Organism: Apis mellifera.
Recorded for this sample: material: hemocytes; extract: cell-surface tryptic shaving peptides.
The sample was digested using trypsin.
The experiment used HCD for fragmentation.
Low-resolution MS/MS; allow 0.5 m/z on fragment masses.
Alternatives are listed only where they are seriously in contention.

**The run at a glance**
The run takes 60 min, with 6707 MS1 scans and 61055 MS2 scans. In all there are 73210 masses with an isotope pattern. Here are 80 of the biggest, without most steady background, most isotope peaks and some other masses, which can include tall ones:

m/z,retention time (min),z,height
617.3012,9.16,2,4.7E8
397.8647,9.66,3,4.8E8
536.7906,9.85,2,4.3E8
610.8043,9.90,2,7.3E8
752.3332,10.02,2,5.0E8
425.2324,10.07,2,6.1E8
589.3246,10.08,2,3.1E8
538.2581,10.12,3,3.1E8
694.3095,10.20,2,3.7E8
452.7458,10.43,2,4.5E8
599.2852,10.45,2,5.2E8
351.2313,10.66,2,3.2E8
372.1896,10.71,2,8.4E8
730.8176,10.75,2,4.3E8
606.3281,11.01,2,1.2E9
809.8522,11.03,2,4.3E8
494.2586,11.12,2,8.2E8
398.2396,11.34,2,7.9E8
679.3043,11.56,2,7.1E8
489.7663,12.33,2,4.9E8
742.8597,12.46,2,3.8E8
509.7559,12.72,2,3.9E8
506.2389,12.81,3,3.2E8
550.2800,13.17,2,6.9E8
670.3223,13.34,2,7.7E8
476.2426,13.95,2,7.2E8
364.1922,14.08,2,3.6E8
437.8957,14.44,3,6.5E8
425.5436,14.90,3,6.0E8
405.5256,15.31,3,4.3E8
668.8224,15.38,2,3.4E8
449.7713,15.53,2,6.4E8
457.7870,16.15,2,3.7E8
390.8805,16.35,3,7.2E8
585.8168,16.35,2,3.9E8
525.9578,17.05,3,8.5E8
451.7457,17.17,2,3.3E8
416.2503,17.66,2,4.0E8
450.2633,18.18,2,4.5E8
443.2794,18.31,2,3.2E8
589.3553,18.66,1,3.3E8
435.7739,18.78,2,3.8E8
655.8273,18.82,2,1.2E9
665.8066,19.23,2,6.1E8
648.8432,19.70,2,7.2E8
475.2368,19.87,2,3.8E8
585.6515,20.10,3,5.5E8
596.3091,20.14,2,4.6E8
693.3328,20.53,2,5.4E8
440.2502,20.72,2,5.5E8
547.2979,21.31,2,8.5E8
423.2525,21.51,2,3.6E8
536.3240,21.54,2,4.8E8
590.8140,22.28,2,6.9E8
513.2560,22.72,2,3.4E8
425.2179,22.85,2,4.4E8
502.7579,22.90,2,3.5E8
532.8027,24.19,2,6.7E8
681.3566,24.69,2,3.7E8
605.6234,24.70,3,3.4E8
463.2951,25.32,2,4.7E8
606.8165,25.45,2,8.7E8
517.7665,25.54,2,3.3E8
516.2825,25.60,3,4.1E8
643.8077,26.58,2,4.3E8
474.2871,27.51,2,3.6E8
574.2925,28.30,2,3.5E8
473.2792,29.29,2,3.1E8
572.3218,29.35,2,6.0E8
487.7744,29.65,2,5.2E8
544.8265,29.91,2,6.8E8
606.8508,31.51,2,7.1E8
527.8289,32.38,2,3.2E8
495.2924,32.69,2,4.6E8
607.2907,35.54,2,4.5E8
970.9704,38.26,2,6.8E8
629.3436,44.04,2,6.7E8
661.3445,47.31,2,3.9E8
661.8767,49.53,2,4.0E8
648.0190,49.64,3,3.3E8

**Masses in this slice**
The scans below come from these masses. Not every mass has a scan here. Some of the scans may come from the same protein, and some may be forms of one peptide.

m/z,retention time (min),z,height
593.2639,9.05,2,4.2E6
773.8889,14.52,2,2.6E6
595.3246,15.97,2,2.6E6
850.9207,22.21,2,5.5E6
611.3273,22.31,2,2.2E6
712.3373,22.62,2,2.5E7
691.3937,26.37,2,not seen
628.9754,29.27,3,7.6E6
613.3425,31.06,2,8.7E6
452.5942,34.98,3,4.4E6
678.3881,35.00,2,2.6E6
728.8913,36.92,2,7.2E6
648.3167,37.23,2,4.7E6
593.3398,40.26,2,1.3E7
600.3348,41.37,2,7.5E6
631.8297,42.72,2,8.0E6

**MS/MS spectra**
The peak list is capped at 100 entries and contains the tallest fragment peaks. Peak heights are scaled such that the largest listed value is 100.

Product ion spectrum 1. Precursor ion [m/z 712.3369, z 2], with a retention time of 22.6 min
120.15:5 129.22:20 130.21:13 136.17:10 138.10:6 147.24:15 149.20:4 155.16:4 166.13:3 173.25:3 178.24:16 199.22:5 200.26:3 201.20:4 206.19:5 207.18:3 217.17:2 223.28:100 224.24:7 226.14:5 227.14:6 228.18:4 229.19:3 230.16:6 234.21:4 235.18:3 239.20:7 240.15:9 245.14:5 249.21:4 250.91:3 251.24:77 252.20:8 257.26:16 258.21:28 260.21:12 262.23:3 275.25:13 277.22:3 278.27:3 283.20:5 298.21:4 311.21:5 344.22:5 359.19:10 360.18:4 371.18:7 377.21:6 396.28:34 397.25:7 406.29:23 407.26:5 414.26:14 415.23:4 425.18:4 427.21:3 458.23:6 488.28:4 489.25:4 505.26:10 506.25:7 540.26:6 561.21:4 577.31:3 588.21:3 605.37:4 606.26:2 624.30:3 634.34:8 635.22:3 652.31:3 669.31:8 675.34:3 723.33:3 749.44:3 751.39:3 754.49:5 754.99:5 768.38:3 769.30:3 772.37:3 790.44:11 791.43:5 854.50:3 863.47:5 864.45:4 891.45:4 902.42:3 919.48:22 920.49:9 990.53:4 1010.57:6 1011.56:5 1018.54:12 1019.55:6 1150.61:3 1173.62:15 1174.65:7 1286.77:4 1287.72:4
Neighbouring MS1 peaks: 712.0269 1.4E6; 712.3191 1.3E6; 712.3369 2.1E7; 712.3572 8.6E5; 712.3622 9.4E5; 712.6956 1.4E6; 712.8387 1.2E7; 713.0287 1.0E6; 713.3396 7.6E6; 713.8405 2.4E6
Interpretation: unknown

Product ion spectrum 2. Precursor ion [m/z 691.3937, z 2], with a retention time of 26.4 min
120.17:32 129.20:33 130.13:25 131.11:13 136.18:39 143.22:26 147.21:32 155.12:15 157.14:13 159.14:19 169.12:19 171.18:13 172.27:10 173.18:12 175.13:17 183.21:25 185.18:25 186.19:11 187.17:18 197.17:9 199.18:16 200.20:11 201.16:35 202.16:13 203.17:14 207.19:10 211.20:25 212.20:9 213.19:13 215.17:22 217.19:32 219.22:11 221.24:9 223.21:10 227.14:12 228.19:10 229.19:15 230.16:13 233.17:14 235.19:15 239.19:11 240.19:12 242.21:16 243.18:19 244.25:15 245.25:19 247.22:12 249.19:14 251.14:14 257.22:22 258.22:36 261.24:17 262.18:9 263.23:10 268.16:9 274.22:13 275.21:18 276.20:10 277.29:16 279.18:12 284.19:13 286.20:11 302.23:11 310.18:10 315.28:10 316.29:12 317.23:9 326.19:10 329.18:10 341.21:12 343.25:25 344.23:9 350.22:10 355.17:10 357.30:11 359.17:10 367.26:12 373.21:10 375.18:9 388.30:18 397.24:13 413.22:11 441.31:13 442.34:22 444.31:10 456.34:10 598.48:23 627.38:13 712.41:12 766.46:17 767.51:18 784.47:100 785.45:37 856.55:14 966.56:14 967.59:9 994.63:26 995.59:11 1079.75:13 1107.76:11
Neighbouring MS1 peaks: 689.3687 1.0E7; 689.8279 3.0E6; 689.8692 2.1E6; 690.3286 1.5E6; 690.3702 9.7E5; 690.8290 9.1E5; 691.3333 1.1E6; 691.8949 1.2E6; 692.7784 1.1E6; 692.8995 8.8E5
Interpretation: RADINVDPLLQK - near certain, 99%
Explained peaks: {"784.47": "b7+", "785.45": "b7+ isotope", "258.22": "y2-NH3+", "129.20": "a1+", "147.21": "y1+", "994.63": "b9+", "211.20": "b2-NH3+", "343.25": "b3+", "598.48": "y5+", "257.22": "y2-H2O+", "388.30": "y3+", "275.21": "y2+", "766.46": "b7-H2O+", "1107.76": "b10+", "995.59": "b9+ isotope", "357.30": "y6++", "228.19": "b2+", "456.34": "b4+", "315.28": "a3+", "326.19": "b3-NH3+"}

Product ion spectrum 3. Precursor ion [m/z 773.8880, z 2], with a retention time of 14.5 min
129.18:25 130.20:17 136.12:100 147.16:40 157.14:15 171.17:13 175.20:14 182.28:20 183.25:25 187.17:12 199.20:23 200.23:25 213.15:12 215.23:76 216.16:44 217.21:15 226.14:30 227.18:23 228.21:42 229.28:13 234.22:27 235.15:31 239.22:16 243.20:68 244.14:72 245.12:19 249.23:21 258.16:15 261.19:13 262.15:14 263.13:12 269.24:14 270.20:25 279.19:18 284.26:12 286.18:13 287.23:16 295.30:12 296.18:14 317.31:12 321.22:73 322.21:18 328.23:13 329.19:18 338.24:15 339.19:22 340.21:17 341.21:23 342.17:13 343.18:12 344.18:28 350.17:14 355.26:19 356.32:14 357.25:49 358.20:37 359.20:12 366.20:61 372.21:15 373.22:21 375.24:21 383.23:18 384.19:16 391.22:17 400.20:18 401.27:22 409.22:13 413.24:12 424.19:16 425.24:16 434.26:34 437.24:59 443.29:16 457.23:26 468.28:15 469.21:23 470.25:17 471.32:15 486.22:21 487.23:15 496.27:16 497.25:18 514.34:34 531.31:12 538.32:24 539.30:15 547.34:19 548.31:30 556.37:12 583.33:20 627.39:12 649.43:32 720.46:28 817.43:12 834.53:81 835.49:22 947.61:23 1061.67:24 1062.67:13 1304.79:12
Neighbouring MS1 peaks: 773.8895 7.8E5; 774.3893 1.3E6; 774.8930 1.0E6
Interpretation: LENENINATNISSK - near certain, 99%
Explained peaks: {"834.53": "y8+", "215.23": "a2+", "321.22": "y3+", "243.20": "b2+", "357.25": "b3+", "147.16": "y1+", "434.26": "y4+", "649.43": "y6+", "548.31": "y5+", "720.46": "y7+", "234.22": "y2+", "129.18": "y1-H2O+", "1061.67": "y10+", "469.21": "b4-NH3+", "947.61": "y9+", "835.49": "y8+ isotope", "339.19": "b3-H2O+", "486.22": "b4+", "583.33": "b5-NH3+", "329.19": "a3+", "468.28": "b4-H2O+", "1062.67": "y10+ isotope", "1304.79": "y12+", "817.43": "y8-NH3+", "531.31": "y5-NH3+ or y10++"}

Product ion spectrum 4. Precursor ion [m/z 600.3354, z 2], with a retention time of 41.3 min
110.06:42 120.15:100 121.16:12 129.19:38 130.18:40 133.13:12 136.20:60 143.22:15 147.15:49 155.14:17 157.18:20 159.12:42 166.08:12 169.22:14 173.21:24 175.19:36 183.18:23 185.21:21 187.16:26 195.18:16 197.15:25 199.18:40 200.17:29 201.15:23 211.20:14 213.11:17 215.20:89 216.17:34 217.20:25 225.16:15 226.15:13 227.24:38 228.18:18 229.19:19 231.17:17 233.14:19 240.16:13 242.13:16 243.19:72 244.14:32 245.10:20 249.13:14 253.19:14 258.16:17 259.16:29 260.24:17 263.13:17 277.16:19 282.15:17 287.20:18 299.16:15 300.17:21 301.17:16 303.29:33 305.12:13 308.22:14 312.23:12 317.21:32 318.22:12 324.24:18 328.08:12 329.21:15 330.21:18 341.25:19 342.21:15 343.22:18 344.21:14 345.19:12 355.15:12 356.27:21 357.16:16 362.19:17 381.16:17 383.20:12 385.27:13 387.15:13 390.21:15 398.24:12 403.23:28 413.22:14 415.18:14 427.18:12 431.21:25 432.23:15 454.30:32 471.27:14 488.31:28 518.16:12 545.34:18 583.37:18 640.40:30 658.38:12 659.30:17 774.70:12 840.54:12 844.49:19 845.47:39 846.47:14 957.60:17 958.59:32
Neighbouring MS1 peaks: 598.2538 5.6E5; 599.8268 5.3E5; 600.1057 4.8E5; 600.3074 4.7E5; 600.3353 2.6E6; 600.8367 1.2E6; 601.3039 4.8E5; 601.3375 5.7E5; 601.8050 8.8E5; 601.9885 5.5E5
Interpretation: LEIADLIEQR - very likely, 90%
Explained peaks: {"215.20": "a2+", "243.19": "b2+", "175.19": "y1+", "303.29": "y2+", "356.27": "b3+", "157.18": "y1-H2O+", "844.49": "y7+", "545.34": "y4+", "957.60": "y8+", "225.16": "b2-H2O+", "427.18": "b4+", "658.38": "y5+"}

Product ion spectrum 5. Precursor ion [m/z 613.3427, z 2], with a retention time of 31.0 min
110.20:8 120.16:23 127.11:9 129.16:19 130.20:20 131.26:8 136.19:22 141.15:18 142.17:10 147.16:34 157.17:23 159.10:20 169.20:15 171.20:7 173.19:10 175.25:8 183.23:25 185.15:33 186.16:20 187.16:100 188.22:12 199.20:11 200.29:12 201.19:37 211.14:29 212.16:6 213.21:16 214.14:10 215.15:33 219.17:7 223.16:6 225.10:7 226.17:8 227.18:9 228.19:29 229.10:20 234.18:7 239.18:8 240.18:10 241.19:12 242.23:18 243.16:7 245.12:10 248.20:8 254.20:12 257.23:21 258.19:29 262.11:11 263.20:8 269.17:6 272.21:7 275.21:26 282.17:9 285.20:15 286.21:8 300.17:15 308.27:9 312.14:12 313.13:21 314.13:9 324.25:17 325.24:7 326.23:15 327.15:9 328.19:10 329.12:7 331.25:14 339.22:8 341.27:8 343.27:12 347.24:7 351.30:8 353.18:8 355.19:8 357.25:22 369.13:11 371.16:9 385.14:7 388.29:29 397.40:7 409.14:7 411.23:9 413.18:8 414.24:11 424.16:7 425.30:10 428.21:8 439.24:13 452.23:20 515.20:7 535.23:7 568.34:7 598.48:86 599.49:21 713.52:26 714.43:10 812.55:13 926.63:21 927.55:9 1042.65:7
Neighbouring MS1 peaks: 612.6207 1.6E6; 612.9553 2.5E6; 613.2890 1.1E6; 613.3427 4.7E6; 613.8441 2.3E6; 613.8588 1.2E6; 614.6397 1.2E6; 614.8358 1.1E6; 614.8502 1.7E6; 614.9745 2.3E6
Against scan 2, this peptide measures about 156.10 Da lighter. Recurring here: scan 2's y1+, y2+, y3+, y5+ and y6++. Moved by the same mass: scan 2's b3+ to 187.16 (b2+ here), b4+ to 300.17 (b3+ here).
Interpretation: ADINVDPLLQK - near certain, 99%
Explained peaks: {"187.16": "b2+", "598.48": "y5+", "147.16": "y1+", "258.19": "y2-NH3+", "388.29": "y3+", "713.52": "y6+", "275.21": "y2+", "357.25": "y6++", "257.23": "y2-H2O+", "926.63": "y8+", "599.49": "y5+ isotope", "130.20": "y1-NH3+", "159.10": "a2+", "129.16": "y1-H2O+", "169.20": "b2-H2O+", "300.17": "b3+", "812.55": "y7+", "414.24": "b4+", "714.43": "y6+ isotope", "927.55": "y8+ isotope", "282.17": "b3-H2O+", "397.40": "b4-NH3+", "272.21": "a3+"}

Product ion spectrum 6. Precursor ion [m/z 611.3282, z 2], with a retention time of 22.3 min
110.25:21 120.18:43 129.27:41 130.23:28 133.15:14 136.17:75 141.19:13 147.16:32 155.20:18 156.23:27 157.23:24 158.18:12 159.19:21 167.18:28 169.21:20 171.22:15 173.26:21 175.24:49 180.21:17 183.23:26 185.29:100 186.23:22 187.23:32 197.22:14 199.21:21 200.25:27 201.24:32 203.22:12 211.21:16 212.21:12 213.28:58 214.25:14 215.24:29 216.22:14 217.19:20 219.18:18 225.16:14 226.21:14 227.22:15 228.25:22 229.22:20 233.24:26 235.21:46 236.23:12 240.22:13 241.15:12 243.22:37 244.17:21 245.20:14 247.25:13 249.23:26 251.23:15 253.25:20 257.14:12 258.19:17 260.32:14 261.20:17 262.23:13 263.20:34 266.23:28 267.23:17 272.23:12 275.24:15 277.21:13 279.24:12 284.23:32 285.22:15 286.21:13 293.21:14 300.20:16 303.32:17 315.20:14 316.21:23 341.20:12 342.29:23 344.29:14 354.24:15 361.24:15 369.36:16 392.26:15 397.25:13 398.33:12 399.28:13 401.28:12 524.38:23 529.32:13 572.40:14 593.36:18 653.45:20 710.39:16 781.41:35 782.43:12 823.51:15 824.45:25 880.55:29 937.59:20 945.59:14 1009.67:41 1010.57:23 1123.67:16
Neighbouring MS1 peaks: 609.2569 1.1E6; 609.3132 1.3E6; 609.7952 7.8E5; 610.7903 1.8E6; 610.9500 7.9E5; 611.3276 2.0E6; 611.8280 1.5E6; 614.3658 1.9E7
Interpretation: VLEVQEYSVR - near certain, 99%
Explained peaks: {"185.29": "a2+", "136.17": "Imm-Y", "213.28": "b2+", "175.24": "y1+", "1009.67": "y8+", "781.41": "y6+", "880.55": "y7+", "342.29": "b3+", "1010.57": "y8+ isotope", "524.38": "y4+", "653.45": "y5+", "361.24": "y3+", "344.29": "y3-NH3+", "782.43": "y6+ isotope"}

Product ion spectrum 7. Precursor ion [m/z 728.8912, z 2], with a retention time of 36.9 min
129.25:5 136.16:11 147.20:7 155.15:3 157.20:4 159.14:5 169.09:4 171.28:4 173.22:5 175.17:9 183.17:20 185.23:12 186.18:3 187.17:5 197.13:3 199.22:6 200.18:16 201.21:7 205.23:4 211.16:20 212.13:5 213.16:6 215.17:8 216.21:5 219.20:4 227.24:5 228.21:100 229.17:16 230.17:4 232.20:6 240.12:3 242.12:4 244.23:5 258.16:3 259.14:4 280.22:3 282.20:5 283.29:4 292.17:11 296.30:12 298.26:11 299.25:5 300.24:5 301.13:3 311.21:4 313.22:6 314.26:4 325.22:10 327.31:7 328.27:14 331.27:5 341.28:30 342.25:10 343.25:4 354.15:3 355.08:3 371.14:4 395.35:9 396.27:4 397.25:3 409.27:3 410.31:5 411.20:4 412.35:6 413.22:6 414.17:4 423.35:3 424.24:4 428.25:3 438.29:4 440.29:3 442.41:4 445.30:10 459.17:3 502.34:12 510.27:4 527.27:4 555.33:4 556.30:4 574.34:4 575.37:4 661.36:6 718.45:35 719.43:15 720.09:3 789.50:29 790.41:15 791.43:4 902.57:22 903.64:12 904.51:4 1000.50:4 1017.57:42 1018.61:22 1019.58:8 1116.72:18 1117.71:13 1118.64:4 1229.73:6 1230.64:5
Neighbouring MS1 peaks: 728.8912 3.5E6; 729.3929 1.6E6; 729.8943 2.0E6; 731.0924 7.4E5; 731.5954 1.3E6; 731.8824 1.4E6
Interpretation: LNLVDLAGSENVGR - near certain, 99%
Explained peaks: {"228.21": "b2+", "1017.57": "y10+", "718.45": "y7+", "341.28": "b3+", "789.50": "y8+", "1018.61": "y10+ isotope", "902.57": "y9+", "211.16": "b2-NH3+", "1116.72": "y11+", "200.18": "a2+", "719.43": "y7+ isotope", "790.41": "y8+ isotope", "1117.71": "y11+ isotope", "903.64": "y9+ isotope", "445.30": "y4+", "175.17": "y1+", "395.35": "y8++", "215.17": "y2-NH3+", "232.20": "y2+", "1229.73": "y12+", "661.36": "y6+", "412.35": "a4+", "331.27": "y3+", "1230.64": "y12+ isotope", "157.20": "y1-H2O+", "555.33": "b5+", "574.34": "y5+", "440.29": "b4+", "423.35": "b4-NH3+"}

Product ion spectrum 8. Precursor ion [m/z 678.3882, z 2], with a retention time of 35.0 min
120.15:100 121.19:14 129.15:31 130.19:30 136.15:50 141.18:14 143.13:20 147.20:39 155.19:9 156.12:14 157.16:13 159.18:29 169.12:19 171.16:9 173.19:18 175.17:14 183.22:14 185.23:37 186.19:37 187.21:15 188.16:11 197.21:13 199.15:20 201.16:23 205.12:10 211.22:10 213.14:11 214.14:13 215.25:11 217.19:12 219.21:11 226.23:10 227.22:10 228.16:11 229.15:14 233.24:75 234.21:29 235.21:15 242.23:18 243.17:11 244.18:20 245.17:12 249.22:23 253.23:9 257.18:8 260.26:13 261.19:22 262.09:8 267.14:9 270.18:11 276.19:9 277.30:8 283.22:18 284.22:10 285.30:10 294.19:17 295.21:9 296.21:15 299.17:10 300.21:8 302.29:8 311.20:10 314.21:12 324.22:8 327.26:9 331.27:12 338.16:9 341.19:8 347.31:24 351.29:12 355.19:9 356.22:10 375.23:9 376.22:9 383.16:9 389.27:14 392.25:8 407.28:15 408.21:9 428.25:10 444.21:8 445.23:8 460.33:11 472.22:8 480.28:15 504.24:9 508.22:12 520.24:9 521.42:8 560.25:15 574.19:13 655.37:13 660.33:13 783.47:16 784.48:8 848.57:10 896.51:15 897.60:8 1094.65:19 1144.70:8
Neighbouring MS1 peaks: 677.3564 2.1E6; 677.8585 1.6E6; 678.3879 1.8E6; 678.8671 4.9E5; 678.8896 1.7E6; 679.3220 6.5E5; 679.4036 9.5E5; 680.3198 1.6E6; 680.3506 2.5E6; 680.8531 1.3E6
Interpretation: AAVEHFQLISLK - near certain, 99%
Explained peaks: {"120.15": "Imm-F", "147.20": "y1+", "129.15": "y1-H2O+", "347.31": "y3+", "143.13": "b2+", "242.23": "b3+", "783.47": "b7+", "480.28": "a5+", "896.51": "b8+", "655.37": "b6+", "214.14": "a3+", "260.26": "y2+", "351.29": "y6++", "508.22": "b5+", "460.33": "y4+", "848.57": "y7+", "784.48": "b7+ isotope", "897.60": "b8+ isotope"}

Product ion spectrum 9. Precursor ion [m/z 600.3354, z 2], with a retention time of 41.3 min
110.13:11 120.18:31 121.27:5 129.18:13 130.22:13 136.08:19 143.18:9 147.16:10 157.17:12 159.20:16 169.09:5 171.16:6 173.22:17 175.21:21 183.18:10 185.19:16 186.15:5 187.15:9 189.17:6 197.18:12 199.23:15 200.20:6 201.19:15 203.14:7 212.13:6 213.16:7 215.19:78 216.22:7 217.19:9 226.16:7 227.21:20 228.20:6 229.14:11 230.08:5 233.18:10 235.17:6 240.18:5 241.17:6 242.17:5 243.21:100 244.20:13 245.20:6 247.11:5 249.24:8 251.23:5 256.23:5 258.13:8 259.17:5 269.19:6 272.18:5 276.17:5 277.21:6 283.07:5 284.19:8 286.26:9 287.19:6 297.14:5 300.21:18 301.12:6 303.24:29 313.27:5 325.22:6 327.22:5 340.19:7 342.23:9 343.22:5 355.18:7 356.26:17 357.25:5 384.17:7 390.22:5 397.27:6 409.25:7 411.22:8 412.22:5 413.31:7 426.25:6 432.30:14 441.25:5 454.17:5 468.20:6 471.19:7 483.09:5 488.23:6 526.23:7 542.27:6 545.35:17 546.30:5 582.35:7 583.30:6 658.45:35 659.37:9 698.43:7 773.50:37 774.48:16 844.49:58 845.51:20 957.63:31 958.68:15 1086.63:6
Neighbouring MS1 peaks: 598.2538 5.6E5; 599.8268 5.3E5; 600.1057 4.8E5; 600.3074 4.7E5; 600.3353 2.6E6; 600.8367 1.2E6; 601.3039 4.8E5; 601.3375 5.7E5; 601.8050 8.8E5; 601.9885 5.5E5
The same precursor as scan 4 and at about the same time. The peaks in common include scan 4's b2+, b3+, y1+, y2+, y4+, y5+, y7+ and y8+.
Interpretation: LEIADLIEQR - near certain, 99%
Explained peaks: {"243.21": "b2+", "215.19": "a2+", "844.49": "y7+", "773.50": "y6+", "658.45": "y5+", "957.63": "y8+", "303.24": "y2+", "175.21": "y1+", "845.51": "y7+ isotope", "356.26": "b3+", "545.35": "y4+", "774.48": "y6+ isotope", "958.68": "y8+ isotope", "432.30": "y3+", "157.17": "y1-H2O+", "659.37": "y5+ isotope", "286.26": "y2-NH3+", "409.25": "b4-H2O+", "542.27": "b5+", "1086.63": "y9+", "546.30": "y4+ isotope", "357.25": "b3+ isotope"}

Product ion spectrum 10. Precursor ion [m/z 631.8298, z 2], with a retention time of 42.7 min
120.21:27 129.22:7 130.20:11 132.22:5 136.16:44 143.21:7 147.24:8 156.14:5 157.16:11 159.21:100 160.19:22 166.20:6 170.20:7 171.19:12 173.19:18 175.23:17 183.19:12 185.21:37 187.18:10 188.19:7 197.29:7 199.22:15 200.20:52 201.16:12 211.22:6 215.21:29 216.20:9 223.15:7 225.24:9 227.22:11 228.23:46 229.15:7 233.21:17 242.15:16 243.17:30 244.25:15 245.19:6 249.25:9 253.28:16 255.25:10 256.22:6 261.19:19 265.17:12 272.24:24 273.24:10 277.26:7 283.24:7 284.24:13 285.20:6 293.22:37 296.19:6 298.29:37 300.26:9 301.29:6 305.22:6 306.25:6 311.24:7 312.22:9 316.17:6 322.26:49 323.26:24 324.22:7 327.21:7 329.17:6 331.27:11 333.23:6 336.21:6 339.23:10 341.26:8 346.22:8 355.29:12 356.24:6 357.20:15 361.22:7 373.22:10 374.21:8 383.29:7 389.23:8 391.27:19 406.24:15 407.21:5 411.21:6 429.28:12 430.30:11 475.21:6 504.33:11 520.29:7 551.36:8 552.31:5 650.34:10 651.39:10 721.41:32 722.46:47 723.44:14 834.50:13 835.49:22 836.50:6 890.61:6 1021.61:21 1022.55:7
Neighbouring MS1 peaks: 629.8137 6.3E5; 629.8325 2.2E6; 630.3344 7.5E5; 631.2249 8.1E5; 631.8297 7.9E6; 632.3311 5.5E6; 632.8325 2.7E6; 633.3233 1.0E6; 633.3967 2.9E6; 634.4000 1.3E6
Interpretation: LEWIAVNDFR - near certain, 99%
Explained peaks: {"159.21": "Imm-W", "322.26": "y2+", "721.41": "y6+", "243.17": "b2+", "215.21": "a2+", "120.21": "Imm-F", "175.23": "y1+", "834.50": "y7+", "429.28": "b3+", "157.16": "y1-H2O+", "650.34": "y5+", "225.24": "b2-H2O+", "551.36": "y4+", "361.22": "y6++", "305.22": "y2-NH3+", "411.21": "b3-H2O+"}

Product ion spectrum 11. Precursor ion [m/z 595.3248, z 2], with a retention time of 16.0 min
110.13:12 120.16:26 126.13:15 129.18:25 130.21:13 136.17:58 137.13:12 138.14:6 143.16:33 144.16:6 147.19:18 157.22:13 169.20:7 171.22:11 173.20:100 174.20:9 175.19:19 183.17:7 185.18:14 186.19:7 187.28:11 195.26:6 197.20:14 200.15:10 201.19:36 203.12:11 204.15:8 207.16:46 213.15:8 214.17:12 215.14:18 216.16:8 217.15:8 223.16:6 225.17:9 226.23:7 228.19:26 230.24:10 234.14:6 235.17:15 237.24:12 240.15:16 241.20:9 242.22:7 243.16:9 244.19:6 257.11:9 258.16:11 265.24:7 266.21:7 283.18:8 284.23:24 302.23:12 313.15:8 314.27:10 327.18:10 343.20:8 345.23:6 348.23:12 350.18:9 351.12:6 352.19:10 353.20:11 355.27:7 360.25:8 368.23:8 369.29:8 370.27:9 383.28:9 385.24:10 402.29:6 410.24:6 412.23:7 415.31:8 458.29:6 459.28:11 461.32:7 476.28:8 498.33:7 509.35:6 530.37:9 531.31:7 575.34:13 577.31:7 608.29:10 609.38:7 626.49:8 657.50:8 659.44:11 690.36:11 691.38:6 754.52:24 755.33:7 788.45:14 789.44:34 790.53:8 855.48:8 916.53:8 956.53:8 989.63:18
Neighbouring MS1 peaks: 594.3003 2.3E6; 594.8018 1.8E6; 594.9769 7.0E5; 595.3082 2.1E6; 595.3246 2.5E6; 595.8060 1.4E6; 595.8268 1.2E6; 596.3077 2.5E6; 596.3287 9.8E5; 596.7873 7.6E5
Interpretation: SITVVDVQSNK - near certain, 99%
Explained peaks: {"173.20": "a2+", "201.19": "b2+", "789.44": "y7+", "129.18": "y1-H2O+", "284.23": "b3-H2O+", "989.63": "y9+", "147.19": "y1+", "575.34": "y5+", "348.23": "y3+", "302.23": "b3+", "690.36": "y6+", "459.28": "y4-NH3+", "243.16": "y2-H2O+", "383.28": "b4-H2O+", "476.28": "y4+", "790.53": "y7+ isotope", "183.17": "b2-H2O+", "691.38": "y6+ isotope", "458.29": "y4-H2O+"}

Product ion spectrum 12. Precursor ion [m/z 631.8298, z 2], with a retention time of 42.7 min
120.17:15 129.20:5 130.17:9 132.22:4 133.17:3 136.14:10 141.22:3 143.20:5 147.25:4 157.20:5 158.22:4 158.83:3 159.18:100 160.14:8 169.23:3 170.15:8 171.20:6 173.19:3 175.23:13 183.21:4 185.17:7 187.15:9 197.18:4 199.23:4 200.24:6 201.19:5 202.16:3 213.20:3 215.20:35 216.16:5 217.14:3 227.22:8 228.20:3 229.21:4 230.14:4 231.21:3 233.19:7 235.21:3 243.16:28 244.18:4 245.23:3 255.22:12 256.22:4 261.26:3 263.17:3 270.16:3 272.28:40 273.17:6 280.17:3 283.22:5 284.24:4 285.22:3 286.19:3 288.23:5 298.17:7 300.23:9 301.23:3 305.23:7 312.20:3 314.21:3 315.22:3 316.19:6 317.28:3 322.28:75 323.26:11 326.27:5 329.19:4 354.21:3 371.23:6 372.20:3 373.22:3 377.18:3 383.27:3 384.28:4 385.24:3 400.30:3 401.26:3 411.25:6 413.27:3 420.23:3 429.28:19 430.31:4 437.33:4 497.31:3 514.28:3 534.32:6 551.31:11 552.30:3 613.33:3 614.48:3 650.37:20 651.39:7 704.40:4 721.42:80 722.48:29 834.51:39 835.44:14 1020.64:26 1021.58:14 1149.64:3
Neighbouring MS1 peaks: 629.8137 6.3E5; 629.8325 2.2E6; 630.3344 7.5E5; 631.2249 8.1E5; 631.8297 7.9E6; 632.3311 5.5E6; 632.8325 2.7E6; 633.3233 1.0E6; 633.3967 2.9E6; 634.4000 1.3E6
Same precursor as scan 10 and at about the same time. Recurring here: scan 10's b2+, b3+, y1+, y2+, y4+, y5+, y6+ and y7+.
Interpretation: LEWIAVNDFR - near certain, 99%
Explained peaks: {"159.18": "Imm-W", "721.42": "y6+", "322.28": "y2+", "834.51": "y7+", "215.20": "a2+", "722.48": "y6+ isotope", "243.16": "b2+", "1020.64": "y8+", "650.37": "y5+", "429.28": "b3+", "120.17": "Imm-F", "1021.58": "y8+ isotope", "835.44": "y7+ isotope", "175.23": "y1+", "551.31": "y4+", "305.23": "y2-NH3+", "651.39": "y5+ isotope", "411.25": "b3-H2O+", "534.32": "y4-NH3+", "157.20": "y1-H2O+", "430.31": "b3+ isotope", "704.40": "y6-NH3+", "437.33": "y3+", "420.23": "y3-NH3+", "401.26": "a3+", "552.30": "y4+ isotope", "613.33": "b5+", "1149.64": "y9+", "514.28": "a4+"}

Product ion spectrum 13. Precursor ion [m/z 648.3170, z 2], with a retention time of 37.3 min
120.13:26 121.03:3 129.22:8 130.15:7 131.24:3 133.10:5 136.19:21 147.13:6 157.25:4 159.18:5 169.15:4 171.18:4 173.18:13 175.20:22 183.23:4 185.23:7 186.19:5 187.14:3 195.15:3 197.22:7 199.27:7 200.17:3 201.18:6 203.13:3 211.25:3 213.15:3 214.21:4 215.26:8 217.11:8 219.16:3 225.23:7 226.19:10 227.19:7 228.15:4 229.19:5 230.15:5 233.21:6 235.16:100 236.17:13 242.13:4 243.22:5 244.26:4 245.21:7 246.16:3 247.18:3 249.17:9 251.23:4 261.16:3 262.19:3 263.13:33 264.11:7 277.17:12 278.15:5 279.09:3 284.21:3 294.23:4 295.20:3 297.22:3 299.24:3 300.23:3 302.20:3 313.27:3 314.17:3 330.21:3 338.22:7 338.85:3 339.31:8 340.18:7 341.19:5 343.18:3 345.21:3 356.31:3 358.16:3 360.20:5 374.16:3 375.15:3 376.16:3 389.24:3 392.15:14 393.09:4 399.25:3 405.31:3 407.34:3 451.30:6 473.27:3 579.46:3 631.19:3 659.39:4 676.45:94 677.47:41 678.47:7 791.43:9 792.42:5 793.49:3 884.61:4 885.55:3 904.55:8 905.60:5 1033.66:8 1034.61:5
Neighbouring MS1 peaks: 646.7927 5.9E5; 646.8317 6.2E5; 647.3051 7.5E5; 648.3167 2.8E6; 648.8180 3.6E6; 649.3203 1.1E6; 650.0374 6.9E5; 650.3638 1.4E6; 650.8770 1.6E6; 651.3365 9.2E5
Interpretation: DFELDPQLYR - near certain, 99%
Explained peaks: {"235.16": "a2+", "676.45": "y5+", "677.47": "y5+ isotope", "263.13": "b2+", "120.13": "Imm-F", "175.20": "y1+", "136.19": "Imm-Y", "392.15": "b3+", "791.43": "y6+", "1033.66": "y8+", "904.55": "y7+", "338.22": "y2+", "245.21": "b2-H2O+", "451.30": "y3+", "1034.61": "y8+ isotope", "792.42": "y6+ isotope", "905.60": "y7+ isotope", "659.39": "y5-NH3+", "393.09": "b3+ isotope", "579.46": "y4+", "374.16": "b3-H2O+"}

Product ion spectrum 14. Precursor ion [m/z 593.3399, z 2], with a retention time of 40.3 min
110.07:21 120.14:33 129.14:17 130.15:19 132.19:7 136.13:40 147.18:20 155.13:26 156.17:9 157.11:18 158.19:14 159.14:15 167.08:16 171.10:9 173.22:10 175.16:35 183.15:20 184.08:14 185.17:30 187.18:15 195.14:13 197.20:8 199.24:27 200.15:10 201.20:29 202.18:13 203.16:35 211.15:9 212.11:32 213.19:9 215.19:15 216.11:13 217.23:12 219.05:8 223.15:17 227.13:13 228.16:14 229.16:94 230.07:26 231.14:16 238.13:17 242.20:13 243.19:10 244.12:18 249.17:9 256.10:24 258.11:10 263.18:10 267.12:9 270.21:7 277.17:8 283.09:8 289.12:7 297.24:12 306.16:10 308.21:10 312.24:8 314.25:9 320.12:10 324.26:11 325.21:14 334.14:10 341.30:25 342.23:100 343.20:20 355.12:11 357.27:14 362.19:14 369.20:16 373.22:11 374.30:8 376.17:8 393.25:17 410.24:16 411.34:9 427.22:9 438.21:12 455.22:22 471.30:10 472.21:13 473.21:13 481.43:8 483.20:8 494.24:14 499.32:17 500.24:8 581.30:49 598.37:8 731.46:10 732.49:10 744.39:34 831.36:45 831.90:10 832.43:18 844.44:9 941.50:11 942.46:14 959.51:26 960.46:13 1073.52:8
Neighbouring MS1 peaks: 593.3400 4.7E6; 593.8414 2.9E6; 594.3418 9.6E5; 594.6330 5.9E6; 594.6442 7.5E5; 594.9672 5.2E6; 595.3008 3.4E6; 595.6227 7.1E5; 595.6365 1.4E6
Interpretation: IDLIEDNLLK - near certain, 98%
Explained peaks: {"342.23": "b3+", "229.16": "b2+", "201.20": "a2+", "455.22": "b4+", "147.18": "y1+", "130.15": "y1-NH3+", "129.14": "y1-H2O+", "242.20": "y2-H2O+", "324.26": "b3-H2O+", "373.22": "y3+", "731.46": "y6+", "314.25": "a3+", "211.15": "b2-H2O+", "844.44": "y7+"}

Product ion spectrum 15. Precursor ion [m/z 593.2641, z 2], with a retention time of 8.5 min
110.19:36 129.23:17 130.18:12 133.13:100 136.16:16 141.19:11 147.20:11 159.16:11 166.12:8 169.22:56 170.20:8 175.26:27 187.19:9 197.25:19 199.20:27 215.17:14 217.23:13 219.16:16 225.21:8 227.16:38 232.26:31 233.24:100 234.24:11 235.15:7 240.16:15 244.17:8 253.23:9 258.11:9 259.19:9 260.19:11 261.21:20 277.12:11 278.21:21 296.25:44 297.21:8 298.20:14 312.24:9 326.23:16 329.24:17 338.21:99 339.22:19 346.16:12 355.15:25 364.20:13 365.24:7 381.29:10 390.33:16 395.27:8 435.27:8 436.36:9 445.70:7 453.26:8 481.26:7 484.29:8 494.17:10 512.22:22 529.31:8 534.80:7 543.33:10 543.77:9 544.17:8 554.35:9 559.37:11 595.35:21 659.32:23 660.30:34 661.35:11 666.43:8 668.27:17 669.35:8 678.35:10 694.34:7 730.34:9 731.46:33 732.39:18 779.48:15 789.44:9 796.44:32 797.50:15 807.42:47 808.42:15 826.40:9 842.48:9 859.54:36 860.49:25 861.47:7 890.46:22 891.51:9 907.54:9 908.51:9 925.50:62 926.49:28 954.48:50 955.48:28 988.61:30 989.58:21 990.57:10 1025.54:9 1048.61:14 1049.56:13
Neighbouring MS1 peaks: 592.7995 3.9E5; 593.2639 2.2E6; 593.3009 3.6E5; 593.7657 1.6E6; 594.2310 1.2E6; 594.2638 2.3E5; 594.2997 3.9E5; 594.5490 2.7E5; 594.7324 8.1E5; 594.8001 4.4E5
Interpretation: M(+15.99)IEQNTDYR - near certain, 99%
Explained peaks: {"233.24": "a2+", "338.21": "y2+", "925.50": "y7+", "796.44": "y6+", "926.49": "y7+ isotope", "175.26": "y1+", "261.21": "b2+", "668.27": "y5+", "136.16": "Imm-Y", "390.33": "b3+", "797.50": "y6+ isotope", "554.35": "y4+", "453.26": "y3+", "669.35": "y5+ isotope", "435.27": "y3-H2O+"}

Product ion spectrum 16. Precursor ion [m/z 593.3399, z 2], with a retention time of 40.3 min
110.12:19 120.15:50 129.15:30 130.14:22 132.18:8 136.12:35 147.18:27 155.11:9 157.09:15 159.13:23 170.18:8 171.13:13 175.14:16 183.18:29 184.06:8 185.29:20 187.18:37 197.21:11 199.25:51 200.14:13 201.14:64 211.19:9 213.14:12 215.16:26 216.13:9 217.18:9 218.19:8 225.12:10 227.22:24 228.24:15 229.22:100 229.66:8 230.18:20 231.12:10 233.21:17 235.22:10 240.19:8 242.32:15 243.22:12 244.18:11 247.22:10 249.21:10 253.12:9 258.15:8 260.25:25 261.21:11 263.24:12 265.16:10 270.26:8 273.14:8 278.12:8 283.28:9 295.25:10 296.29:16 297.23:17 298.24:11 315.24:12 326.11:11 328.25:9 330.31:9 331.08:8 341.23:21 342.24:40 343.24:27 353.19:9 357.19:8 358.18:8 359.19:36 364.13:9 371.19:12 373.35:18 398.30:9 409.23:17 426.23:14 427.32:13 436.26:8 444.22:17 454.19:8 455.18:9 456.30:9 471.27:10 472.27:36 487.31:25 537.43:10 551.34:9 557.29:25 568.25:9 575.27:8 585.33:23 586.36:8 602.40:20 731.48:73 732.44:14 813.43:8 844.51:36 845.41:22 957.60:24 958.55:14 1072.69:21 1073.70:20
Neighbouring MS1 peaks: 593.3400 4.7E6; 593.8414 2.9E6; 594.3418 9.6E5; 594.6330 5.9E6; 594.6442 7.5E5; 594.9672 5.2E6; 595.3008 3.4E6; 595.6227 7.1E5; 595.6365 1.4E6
The same precursor as scan 14 and at about the same time. Recurring here: that scan's b2+, b3+, y1+, y3+, y6+ and y7+.
Interpretation: IDLIEDNLLK - near certain, 99%
Explained peaks: {"229.22": "b2+", "731.48": "y6+", "201.14": "a2+", "342.24": "b3+", "844.51": "y7+", "129.15": "y1-H2O+", "147.18": "y1+", "487.31": "y4+", "260.25": "y2+", "957.60": "y8+", "845.41": "y7+ isotope", "1072.69": "y9+", "602.40": "y5+", "373.35": "y3+", "732.44": "y6+ isotope", "958.55": "y8+ isotope", "211.19": "b2-H2O+", "813.43": "b7+"}

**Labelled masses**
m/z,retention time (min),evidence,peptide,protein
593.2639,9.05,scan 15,M(+15.99)IEQNTDYR,Golgi apparatus protein 1 isoform X1 (A0A7M7R6P1)
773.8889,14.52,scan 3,LENENINATNISSK,Kinesin-like protein (A0A7M7R7T6)
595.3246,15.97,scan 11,SITVVDVQSNK,Kinesin-like protein (A0A7M7R7T6)
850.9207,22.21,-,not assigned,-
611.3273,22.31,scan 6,VLEVQEYSVR,Kinesin-like protein (A0A7M7R7T6)
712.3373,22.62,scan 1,not assigned,-
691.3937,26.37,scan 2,RADINVDPLLQK,Golgi apparatus protein 1 isoform X1 (A0A7M7R6P1)
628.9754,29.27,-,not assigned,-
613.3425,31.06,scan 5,ADINVDPLLQK,Golgi apparatus protein 1 isoform X1 (A0A7M7R6P1)
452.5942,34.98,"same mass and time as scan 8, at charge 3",AAVEHFQLISLK,Golgi apparatus protein 1 isoform X1 (A0A7M7R6P1)
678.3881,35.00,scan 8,AAVEHFQLISLK,Golgi apparatus protein 1 isoform X1 (A0A7M7R6P1)
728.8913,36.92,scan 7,LNLVDLAGSENVGR,Kinesin-like protein (A0A7M7R7T6)
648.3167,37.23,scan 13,DFELDPQLYR,Golgi apparatus protein 1 isoform X1 (A0A7M7R6P1)
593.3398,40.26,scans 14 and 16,IDLIEDNLLK,Golgi apparatus protein 1 isoform X1 (A0A7M7R6P1)
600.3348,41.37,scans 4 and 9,LEIADLIEQR,Golgi apparatus protein 1 isoform X1 (A0A7M7R6P1)
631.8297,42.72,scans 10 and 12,LEWIAVNDFR,Golgi apparatus protein 1 isoform X1 (A0A7M7R6P1)

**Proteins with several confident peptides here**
- Scans 2, 4, 5, 8, 9, 10, 12, 13, 14, 15 and 16: 8 peptides of Golgi apparatus protein 1 isoform X1 (413732, A0A7M7R6P1). These scans cover residues 62-71, 182-191, 504-513, 689-700, 877-885 and 1000-1021 of its 1130 residues.
- Scans 3, 6, 7 and 11: 4 peptides of Kinesin-like protein (551109, A0A7M7R7T6). These scans cover residues 33-43, 141-150, 253-266 and 892-905 of its 987 residues.